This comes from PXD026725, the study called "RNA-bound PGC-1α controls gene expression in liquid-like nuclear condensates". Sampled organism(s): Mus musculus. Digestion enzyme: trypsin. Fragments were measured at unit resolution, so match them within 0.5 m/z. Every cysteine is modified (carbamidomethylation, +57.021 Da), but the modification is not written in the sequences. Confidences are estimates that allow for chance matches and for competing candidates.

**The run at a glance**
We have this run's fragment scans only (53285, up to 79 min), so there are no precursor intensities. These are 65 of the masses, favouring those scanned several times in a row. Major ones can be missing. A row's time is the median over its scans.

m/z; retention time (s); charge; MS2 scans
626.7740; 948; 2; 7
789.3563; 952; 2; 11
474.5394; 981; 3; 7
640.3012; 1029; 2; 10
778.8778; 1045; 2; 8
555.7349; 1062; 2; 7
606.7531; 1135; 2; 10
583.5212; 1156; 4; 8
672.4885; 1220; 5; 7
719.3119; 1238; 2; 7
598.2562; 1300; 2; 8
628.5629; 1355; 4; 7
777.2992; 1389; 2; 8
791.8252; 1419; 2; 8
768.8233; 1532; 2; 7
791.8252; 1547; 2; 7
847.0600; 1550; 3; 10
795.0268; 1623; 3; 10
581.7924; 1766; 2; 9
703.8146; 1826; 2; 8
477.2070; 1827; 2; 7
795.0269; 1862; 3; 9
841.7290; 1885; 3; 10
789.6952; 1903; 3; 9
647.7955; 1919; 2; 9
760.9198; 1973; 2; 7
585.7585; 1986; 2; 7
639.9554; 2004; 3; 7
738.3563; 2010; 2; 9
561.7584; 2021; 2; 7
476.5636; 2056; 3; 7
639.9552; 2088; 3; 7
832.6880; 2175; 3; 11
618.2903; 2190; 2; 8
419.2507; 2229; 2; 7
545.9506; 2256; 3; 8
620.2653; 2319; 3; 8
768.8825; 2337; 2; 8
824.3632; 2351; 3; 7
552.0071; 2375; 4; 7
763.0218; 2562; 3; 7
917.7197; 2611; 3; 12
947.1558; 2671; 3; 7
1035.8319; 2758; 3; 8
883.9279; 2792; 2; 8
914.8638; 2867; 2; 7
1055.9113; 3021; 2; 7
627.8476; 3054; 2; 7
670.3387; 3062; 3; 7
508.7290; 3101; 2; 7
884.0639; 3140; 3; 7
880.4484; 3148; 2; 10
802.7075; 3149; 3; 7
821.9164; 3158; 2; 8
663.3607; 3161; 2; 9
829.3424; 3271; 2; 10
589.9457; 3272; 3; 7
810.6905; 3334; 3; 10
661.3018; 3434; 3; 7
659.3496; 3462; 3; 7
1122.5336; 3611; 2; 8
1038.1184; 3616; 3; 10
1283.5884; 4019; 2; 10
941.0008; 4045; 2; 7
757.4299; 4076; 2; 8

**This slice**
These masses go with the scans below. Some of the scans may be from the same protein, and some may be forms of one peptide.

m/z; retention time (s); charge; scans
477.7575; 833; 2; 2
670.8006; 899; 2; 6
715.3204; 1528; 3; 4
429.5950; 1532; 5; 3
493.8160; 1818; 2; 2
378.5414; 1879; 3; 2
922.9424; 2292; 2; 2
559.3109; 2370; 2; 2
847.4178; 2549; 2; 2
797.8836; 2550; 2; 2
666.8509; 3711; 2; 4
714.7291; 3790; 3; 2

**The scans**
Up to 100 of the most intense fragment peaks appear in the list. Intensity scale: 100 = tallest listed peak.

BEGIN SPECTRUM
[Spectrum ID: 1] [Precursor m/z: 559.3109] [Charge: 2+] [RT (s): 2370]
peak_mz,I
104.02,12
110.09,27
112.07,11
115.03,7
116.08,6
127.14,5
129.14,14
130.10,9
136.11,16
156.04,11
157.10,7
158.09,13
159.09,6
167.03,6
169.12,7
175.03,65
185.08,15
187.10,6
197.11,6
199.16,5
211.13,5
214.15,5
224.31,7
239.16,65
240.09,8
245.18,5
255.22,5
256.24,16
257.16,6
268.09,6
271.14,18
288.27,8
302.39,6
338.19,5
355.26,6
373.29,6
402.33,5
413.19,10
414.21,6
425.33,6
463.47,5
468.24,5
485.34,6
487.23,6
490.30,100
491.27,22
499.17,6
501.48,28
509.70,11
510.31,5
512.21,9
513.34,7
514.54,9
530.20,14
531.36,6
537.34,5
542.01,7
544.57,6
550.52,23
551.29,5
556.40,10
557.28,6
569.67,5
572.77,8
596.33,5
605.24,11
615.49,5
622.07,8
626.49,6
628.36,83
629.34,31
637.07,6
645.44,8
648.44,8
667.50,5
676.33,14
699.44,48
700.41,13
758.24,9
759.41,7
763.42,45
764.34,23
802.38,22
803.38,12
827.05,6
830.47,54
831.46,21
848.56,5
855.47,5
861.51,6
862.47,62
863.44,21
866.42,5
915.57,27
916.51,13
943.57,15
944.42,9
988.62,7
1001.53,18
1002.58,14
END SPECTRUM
Matched peaks: 104.02: Imm-M | 158.09: y1-NH3 | 175.03: y1 | 239.16: b2-NH3 | 256.24: b2 | 288.27: y2 | 338.19: b3-NH3 | 355.26: b3 | 402.33: y3-NH3 | 425.33: b4-NH3 | 485.34: a5 | 490.30: y4 | 491.27: y4 M+1 | 550.52: precursor-H2O++ | 605.24: y5 | 628.36: b6 | 629.34: b6 M+1 | 676.33: y6 | 699.44: b7 | 700.41: b7 M+1 | 763.42: y7 | 764.34: y7 M+1 | 830.47: b8 | 831.46: b8 M+1 | 862.47: y8 | 863.44: y8 M+1 | 915.57: a9 | 943.57: b9 | 944.42: b9 M+1 | 1001.53: y9-NH3 | 1002.58: y9-NH3 M+1
Peptide: VRVSADAMLR
Confidence: almost certain

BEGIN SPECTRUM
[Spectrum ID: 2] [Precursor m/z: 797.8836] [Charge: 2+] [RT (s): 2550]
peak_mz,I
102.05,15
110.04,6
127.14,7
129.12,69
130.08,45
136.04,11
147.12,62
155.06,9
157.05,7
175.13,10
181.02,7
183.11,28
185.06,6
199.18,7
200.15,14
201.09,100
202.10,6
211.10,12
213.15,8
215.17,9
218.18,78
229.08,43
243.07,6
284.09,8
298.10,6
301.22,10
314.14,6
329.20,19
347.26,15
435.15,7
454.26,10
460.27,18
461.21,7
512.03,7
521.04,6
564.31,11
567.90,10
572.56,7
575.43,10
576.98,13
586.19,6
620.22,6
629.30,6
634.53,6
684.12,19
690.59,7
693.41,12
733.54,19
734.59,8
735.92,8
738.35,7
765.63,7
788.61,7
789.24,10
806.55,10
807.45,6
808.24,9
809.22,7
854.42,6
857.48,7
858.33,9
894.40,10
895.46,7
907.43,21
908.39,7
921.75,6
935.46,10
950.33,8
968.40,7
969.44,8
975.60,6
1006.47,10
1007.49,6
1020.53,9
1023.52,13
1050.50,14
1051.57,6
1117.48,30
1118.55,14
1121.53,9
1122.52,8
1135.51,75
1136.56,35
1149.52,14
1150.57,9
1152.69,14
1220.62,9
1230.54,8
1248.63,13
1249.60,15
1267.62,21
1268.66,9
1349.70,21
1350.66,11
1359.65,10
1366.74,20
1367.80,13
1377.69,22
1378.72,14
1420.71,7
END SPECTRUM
Matched peaks: 102.05: a1 | 129.12: y1-H2O | 136.04: Imm-Y | 147.12: y1 | 200.15: y2-H2O | 201.09: a2 | 211.10: b2-H2O | 218.18: y2 | 229.08: b2 | 329.20: y3-H2O | 347.26: y3 | 460.27: y4 | 461.21: y4 M+1 | 575.43: y5 | 576.98: y9++ | 634.53: y10++ | 684.12: y11++ | 733.54: y12++ | 738.35: y6 | 857.48: b7 | 894.40: y7 | 895.46: y7 M+1 | 1020.53: b8 | 1023.52: y8 | 1117.48: b9-H2O | 1135.51: b9 | 1136.56: b9 M+1 | 1152.69: y9 | 1220.62: a10 | 1230.54: b10-H2O | 1248.63: b10 | 1249.60: y10-H2O | 1267.62: y10 | 1268.66: y10 M+1 | 1349.70: y11-NH3 or a11 | 1359.65: b11-H2O | 1366.74: y11 | 1367.80: y11 M+1 | 1377.69: b11 | 1378.72: b11 M+1 | 1420.71: a12
Peptide: EVVDEERYDIEAK
Confidence: almost certain

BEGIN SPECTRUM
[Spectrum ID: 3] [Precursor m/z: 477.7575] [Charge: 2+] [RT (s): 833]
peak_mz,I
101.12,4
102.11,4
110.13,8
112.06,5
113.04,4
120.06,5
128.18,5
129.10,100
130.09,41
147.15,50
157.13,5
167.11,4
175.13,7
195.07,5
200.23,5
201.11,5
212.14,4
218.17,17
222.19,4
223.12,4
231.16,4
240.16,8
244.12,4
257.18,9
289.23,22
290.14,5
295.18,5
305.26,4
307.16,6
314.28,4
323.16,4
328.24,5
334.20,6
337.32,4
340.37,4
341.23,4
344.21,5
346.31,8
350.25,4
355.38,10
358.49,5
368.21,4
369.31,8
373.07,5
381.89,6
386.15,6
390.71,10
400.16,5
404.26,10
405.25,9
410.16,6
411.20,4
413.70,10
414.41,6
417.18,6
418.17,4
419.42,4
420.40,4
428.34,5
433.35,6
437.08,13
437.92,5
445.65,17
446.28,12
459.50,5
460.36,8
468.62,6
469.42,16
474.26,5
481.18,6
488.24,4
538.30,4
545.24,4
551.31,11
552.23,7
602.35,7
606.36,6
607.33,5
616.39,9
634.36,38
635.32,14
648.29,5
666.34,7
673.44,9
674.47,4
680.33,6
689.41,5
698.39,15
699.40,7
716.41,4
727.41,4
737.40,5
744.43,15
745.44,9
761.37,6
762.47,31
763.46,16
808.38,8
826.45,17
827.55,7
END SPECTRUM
Matched peaks: 101.12: a1 | 120.06: Imm-F | 129.10: y1-H2O | 147.15: y1 | 218.17: y2 | 240.16: b2-NH3 | 257.18: b2 | 289.23: y3 | 369.31: b6++ | 404.26: y4 or b3 | 413.70: y7++ | 551.31: y5 or b4 | 666.34: b5 | 680.33: y6-H2O | 698.39: y6 | 699.40: y6 M+1 | 737.40: b6 | 826.45: y7 | 827.55: y7 M+1
Peptide: KKM(ox)FDAAK
Confidence: almost certain

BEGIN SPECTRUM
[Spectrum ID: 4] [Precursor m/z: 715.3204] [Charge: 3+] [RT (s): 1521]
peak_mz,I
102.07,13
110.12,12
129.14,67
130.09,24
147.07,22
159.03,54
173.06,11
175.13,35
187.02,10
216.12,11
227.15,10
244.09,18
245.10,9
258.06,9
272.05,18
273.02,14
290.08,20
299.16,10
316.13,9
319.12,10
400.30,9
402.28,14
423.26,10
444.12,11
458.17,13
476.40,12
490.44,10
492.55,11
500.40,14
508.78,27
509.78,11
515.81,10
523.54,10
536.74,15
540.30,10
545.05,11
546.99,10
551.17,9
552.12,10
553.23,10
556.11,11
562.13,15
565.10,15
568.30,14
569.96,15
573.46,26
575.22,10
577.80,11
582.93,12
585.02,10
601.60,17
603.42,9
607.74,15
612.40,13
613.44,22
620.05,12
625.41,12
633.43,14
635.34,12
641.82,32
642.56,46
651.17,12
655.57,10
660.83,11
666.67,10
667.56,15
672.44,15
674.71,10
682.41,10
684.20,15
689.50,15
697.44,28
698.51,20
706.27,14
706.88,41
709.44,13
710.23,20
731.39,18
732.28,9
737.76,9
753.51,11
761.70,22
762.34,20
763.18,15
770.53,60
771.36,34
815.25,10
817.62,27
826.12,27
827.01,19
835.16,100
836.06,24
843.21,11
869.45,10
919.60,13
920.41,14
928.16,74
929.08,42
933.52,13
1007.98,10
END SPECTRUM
Matched peaks: 102.07: a1 | 110.12: Imm-H | 159.03: Imm-W | 175.13: y1 | 272.05: b2-H2O | 290.08: b2 | 402.28: y3 | 458.17: b3-H2O | 508.78: y8++ | 573.46: y9++ | 641.82: y10++ | 706.27: y11++ | 731.39: y6 | 732.28: y6 M+1 | 770.53: y12++ | 835.16: y13++ | 928.16: y14++ | 1007.98: y15++
Peptide: ECWEQEHEEREAEKVR
Confidence: almost certain

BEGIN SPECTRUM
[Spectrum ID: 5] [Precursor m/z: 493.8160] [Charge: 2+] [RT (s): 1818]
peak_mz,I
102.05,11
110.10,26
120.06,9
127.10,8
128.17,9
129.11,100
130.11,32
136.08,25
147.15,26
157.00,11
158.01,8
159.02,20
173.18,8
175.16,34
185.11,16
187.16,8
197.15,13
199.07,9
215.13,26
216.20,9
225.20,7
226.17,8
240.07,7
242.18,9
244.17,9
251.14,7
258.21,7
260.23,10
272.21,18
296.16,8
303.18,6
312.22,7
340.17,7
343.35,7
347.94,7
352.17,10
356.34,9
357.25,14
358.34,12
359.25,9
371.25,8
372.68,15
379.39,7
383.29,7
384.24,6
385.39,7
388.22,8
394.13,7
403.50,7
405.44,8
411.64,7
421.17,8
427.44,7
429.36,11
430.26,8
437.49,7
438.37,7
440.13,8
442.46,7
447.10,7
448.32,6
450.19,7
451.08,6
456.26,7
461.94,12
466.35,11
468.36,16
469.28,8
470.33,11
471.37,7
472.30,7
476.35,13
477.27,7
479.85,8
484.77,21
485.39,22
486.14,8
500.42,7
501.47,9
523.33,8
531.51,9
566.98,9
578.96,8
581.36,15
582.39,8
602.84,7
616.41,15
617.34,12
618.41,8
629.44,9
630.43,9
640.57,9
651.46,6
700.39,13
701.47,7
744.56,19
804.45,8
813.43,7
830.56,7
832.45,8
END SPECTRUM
Matched peaks: 102.05: a1 | 129.11: y1-H2O | 147.15: y1 | 215.13: a2 | 225.20: b2-H2O | 242.18: y2-H2O | 260.23: y2 | 343.35: a3 | 388.22: y3 | 429.36: y7++ | 468.36: b4-H2O | 484.77: precursor-H2O++ | 486.14: b4 | 501.47: y4 | 581.36: b5-H2O | 616.41: y5 | 744.56: y6
Peptide: EIKDLKLK
Confidence: almost certain

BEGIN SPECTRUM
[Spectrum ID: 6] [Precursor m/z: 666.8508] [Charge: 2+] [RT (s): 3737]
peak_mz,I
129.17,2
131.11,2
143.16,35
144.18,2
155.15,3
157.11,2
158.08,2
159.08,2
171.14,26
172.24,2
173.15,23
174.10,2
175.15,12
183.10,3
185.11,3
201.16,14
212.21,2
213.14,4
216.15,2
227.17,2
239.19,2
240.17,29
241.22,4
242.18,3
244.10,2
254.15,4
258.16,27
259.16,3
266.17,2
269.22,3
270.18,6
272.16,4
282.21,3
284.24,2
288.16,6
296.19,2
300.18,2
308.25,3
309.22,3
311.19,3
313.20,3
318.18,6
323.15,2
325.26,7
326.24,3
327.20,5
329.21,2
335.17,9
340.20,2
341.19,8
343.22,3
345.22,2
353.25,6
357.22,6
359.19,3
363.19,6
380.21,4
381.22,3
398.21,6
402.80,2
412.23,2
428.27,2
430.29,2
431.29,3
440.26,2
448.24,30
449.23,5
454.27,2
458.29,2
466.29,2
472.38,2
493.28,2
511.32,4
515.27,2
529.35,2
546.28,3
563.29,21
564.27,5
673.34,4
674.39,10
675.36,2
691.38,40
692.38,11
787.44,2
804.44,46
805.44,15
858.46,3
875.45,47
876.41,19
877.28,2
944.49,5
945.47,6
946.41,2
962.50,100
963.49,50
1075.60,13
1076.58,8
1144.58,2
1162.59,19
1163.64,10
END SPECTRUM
Matched peaks: 143.16: a2 | 157.11: y1-H2O | 171.14: b2 | 175.15: y1 | 240.17: b3-H2O | 258.16: b3 | 318.18: y2-NH3 | 335.17: y2 | 343.22: a4 | 353.25: b4-H2O | 431.29: y3-NH3 | 440.26: b5-H2O | 448.24: y3 | 449.23: y3 M+1 | 458.29: b5 | 511.32: b6-H2O | 529.35: b6 | 546.28: y4-NH3 | 563.29: y4 | 564.27: y4 M+1 | 673.34: y5-H2O | 674.39: y5-NH3 | 675.36: y5-NH3 M+1 | 691.38: y5 | 692.38: y5 M+1 | 787.44: y6-NH3 | 804.44: y6 | 805.44: y6 M+1 | 858.46: y7-NH3 | 875.45: y7 | 876.41: y7 M+1 | 944.49: y8-H2O | 945.47: y8-NH3 | 946.41: y8-NH3 M+1 | 962.50: y8 | 963.49: y8 M+1 | 1075.60: y9 | 1076.58: y9 M+1 | 1144.58: y10-H2O | 1162.59: y10 | 1163.64: y10 M+1
Peptide: GLSLSALQDLCR
Confidence: almost certain

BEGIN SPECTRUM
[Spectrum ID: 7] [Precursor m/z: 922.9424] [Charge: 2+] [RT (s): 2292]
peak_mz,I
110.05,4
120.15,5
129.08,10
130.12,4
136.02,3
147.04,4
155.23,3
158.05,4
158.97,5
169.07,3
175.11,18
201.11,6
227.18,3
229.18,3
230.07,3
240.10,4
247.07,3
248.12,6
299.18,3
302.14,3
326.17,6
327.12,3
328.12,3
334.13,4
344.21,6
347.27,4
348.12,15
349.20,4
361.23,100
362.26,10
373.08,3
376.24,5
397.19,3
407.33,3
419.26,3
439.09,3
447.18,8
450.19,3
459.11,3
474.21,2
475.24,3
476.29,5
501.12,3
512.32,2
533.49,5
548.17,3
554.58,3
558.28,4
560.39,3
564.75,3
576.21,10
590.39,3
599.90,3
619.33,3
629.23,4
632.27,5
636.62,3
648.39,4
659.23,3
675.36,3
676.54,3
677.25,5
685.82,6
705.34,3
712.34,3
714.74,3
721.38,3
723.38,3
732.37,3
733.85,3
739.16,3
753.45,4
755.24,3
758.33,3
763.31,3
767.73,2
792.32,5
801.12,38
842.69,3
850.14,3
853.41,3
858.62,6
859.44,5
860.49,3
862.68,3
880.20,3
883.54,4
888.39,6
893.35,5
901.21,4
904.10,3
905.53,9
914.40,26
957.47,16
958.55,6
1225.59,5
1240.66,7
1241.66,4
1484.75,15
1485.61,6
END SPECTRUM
Matched peaks: 158.05: y1-NH3 | 175.11: y1 | 328.12: b3-H2O | 344.21: y2-NH3 | 361.23: y2 | 362.26: y2 M+1 | 447.18: a4 | 475.24: b4 | 476.29: y3 | 632.27: y5 | 732.37: b6 | 801.12: y13++ | 888.39: b7 | 957.47: y8 | 958.55: y8 M+1 | 1225.59: y10-NH3 | 1484.75: b13 | 1485.61: b13 M+1
Peptide: EDTEKERPVEVGDWR
Confidence: almost certain

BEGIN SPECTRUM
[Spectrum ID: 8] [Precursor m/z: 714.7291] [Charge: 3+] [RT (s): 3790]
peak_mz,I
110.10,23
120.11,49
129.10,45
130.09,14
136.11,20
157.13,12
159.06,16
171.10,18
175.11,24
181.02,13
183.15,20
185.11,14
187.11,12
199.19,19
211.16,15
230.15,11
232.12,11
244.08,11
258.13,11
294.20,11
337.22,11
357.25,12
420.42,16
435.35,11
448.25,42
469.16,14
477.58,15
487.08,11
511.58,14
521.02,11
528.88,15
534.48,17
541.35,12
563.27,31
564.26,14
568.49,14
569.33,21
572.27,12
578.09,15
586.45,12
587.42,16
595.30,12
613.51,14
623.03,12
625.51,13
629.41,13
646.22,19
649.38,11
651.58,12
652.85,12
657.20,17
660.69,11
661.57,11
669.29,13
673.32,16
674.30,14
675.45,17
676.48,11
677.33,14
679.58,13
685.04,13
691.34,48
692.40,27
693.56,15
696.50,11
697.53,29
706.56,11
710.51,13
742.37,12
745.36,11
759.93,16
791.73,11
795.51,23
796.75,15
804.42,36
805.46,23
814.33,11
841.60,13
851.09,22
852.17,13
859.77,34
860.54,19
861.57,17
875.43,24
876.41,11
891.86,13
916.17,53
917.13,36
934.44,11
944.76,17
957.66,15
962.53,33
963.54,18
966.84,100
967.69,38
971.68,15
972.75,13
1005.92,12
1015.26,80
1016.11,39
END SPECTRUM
Compared with scan 6, the neutral mass is about 809.48 Da heavier. The peaks in common include that scan's y1, y3, y4, y5, y6, y7 and y8.
Matched peaks: 157.13: y1-H2O | 175.11: y1 | 183.15: a2 | 211.16: b2 | 294.20: b3-H2O | 448.25: y3 | 534.48: b10++ | 563.27: y4 | 564.26: y4 M+1 | 673.32: y5-H2O | 691.34: y5 | 692.40: y5 M+1 | 795.51: y14++ | 804.42: y6 | 805.46: y6 M+1 | 859.77: y15++ | 875.43: y7 | 876.41: y7 M+1 | 916.17: y16++ | 962.53: y8 | 963.54: y8 M+1 | 966.84: y17++ | 1015.26: y18++
Peptide: IPTLQTRGLSLSALQDLCR
Confidence: almost certain

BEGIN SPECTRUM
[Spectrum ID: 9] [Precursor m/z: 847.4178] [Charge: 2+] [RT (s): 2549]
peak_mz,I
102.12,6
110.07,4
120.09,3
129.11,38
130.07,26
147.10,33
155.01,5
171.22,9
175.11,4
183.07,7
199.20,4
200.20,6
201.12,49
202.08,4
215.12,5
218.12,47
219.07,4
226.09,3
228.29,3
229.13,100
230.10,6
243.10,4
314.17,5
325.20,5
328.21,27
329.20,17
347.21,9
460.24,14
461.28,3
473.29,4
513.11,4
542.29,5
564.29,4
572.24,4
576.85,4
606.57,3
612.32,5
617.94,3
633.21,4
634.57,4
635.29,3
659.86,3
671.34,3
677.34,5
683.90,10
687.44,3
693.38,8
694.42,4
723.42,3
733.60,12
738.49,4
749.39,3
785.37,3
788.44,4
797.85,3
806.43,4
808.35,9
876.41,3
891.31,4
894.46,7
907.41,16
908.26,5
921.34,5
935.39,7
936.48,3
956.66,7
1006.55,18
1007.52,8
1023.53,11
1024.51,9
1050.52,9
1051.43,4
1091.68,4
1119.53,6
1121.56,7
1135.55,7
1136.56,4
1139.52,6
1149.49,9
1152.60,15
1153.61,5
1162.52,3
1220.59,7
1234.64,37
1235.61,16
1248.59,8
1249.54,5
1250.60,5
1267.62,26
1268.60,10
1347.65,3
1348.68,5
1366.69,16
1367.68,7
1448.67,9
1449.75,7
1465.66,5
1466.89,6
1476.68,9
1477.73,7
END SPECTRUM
Compared with scan 2, the neutral mass is about 99.07 Da heavier. Recurring here: that scan's y7, y8, y9, y9++, y10, y11, y11++ and y12++. Moved by the same mass: scan 2's b2 to 328.21 (b3 here), b8 to 1119.53 (b9 here), b9 to 1234.64 (b10 here), b10 to 1347.65 (b11 here), b11 to 1476.68 (b12 here).
Matched peaks: 129.11: y1-H2O | 147.10: y1 | 200.20: y2-H2O | 201.12: a2 | 218.12: y2 | 229.13: b2 | 328.21: b3 | 347.21: y3 | 460.24: y4 | 461.28: y4 M+1 | 542.29: b5 | 576.85: y9++ | 671.34: b6 | 683.90: y11++ | 733.60: y12++ | 738.49: y6 | 876.41: y7-H2O | 894.46: y7 | 1006.55: y8-NH3 | 1007.52: y8-NH3 M+1 | 1023.53: y8 | 1024.51: y8 M+1 | 1119.53: b9 | 1135.55: y9-NH3 | 1136.56: y9-NH3 M+1 | 1152.60: y9 | 1153.61: y9 M+1 | 1234.64: b10 | 1235.61: b10 M+1 | 1267.62: y10 | 1268.60: y10 M+1 | 1347.65: b11 | 1348.68: y11-H2O | 1366.69: y11 | 1367.68: y11 M+1 | 1448.67: y12-NH3 or a12 | 1465.66: y12 | 1476.68: b12 | 1477.73: b12 M+1
Peptide: VEVVDEERYDIEAK
Confidence: almost certain

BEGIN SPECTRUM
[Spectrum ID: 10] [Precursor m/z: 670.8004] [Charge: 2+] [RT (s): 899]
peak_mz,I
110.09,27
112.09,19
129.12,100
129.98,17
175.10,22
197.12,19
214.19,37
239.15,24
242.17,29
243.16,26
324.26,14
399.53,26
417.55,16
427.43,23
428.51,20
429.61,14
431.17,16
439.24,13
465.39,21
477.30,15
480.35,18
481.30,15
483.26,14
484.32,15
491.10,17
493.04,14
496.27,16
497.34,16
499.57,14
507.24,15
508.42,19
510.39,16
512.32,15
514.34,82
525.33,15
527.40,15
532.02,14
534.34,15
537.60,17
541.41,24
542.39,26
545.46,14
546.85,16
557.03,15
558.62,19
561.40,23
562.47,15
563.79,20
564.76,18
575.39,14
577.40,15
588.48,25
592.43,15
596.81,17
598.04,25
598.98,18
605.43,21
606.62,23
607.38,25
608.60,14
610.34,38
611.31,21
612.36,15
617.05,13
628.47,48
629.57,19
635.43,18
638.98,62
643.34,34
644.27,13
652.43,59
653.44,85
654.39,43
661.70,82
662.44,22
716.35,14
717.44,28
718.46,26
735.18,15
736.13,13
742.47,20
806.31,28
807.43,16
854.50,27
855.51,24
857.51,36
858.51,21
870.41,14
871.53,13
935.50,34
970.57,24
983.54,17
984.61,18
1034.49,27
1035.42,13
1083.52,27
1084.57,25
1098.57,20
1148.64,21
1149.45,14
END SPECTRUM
Matched peaks: 175.10: y1 | 214.19: y2-H2O | 324.26: b3-H2O | 508.42: y4 | 514.34: a5 | 525.33: b5-NH3 | 542.39: b5 | 652.43: y6 | 661.70: precursor-H2O++ | 870.41: y8 | 1098.57: y10 | 1148.64: b11-H2O | 1149.45: b11-H2O M+1
Peptide: KNVEAM(ox)SGM(ox)EGR
Confidence: almost certain

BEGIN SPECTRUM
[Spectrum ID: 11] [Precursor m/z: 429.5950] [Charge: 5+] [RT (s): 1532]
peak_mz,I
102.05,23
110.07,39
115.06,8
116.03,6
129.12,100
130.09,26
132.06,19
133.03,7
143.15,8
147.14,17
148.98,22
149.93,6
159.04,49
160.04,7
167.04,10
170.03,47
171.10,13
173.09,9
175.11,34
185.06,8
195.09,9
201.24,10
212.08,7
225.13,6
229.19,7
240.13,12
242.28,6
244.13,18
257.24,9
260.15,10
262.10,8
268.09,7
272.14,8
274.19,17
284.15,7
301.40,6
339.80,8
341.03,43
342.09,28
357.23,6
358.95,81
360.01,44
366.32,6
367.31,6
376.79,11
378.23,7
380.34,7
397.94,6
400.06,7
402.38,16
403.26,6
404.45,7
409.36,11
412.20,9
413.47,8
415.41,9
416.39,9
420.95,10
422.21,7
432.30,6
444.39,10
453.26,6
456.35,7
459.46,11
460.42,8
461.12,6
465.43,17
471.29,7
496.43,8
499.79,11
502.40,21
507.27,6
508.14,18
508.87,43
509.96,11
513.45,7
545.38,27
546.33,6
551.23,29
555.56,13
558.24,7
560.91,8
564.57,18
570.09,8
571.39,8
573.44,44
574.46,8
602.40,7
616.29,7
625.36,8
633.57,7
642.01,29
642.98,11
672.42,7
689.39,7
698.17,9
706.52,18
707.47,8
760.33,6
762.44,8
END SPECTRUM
Same neutral mass as scan 4, in a different charge state and at about the same time. Shared peaks include scan 4's y1, y3, y8++, y9++, y10++ and y11++.
Matched peaks: 102.05: a1 | 110.07: Imm-H | 159.04: Imm-W | 175.11: y1 | 262.10: a2 | 274.19: y2 | 402.38: y3 | 403.26: y3 M+1 | 444.39: y7++ | 508.87: y8++ | 573.44: y9++ | 602.40: y5 | 642.01: y10++ | 706.52: y11++
Peptide: ECWEQEHEEREAEKVR
Confidence: almost certain

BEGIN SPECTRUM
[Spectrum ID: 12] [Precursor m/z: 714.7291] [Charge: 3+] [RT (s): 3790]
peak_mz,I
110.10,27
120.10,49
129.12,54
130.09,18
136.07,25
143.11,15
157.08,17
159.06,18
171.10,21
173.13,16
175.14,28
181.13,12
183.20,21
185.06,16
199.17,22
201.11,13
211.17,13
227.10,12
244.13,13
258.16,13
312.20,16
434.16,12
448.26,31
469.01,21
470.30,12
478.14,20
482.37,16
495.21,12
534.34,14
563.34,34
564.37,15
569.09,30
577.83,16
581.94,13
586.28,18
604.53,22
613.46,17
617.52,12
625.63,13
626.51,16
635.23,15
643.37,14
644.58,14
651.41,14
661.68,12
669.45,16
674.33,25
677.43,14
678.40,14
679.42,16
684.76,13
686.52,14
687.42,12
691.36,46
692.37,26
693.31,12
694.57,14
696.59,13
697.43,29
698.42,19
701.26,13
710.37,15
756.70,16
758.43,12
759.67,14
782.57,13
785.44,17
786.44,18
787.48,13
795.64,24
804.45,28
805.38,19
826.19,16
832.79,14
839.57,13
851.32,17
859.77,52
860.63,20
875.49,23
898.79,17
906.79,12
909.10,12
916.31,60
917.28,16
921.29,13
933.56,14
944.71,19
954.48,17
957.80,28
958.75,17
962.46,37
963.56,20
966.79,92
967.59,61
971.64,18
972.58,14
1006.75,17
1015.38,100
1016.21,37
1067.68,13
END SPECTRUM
Same precursor as scan 8 and at about the same time. The peaks in common include scan 8's y6, y7, y8, y14++, y15++, y16++, y17++ and y18++.
Matched peaks: 175.14: y1 | 183.20: a2 | 211.17: b2 | 312.20: b3 | 448.26: y3 | 534.34: b10++ | 563.34: y4 | 564.37: y4 M+1 | 581.94: y10++ or b11-H2O++ | 674.33: y5-NH3 | 691.36: y5 | 692.37: y5 M+1 | 786.44: y6-H2O or y14-H2O++ | 795.64: y14++ | 804.45: y6 | 859.77: y15++ | 875.49: y7 | 916.31: y16++ | 962.46: y8 | 963.56: y8 M+1 | 966.79: y17++ | 1015.38: y18++ | 1067.68: b10
Peptide: IPTLQTRGLSLSALQDLCR
Confidence: almost certain

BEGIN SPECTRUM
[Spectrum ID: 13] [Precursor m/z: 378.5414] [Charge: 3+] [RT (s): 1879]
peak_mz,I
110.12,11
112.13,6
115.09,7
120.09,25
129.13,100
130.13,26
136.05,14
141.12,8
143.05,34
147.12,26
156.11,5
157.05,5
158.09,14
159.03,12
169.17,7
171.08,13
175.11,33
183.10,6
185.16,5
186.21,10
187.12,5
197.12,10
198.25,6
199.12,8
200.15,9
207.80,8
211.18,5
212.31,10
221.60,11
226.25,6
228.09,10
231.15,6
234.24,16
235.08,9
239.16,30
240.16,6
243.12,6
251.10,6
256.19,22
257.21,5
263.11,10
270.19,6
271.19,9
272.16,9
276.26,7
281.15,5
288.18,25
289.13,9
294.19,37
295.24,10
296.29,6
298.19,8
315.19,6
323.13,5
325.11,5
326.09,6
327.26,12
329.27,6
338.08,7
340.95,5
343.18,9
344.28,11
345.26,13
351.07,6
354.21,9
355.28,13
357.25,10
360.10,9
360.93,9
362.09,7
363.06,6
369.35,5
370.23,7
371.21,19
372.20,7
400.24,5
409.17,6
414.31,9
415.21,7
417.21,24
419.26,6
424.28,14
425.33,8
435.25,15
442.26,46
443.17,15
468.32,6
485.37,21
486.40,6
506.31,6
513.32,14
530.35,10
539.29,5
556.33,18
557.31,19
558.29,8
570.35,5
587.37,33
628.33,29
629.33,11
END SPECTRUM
Against scan 1, this peptide measures about 16.00 Da heavier. The peaks in common include scan 1's b2, b3, b6, y1 and y2. Moved by the same mass: scan 1's y4 to 506.31.
Matched peaks: 158.09: y1-NH3 | 175.11: y1 | 221.60: b4++ | 239.16: b2-NH3 | 256.19: b2 | 271.19: y2-NH3 | 288.18: y2 | 327.26: a3 | 355.28: b3 | 417.21: y3-H2O | 435.25: y3 | 442.26: b4 | 443.17: b4 M+1 | 506.31: y4 | 513.32: b5 | 628.33: b6 | 629.33: b6 M+1
Peptide: VRVSADAM(ox)LR
Confidence: almost certain

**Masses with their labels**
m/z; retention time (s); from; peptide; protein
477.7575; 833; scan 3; KKM(ox)FDAAK; Tnni1
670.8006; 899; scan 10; KNVEAM(ox)SGM(ox)EGR; Tnni1
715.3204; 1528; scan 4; ECWEQEHEEREAEKVR; Tnni1
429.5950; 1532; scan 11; ECWEQEHEEREAEKVR; Tnni1
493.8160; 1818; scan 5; EIKDLKLK; Tnni1
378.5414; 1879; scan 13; VRVSADAM(ox)LR; Tnni1
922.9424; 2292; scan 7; EDTEKERPVEVGDWR; Tnni1
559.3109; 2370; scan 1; VRVSADAMLR; Tnni1
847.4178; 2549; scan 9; VEVVDEERYDIEAK; Tnni1
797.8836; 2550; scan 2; EVVDEERYDIEAK; Tnni1
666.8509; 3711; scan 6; GLSLSALQDLCR; Tnni1
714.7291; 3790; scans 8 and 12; IPTLQTRGLSLSALQDLCR; Tnni1

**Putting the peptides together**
- Scans 1, 2, 3, 4, 5, 6, 7, 8, 9, 10, 11, 12 and 13: 10 peptides of Troponin I, slow skeletal muscle (Tnni1, Q9WUZ5). These scans cover residues 28-43, 49-67, 73-86, 93-100, 116-125 and 148-182 of its 187 residues.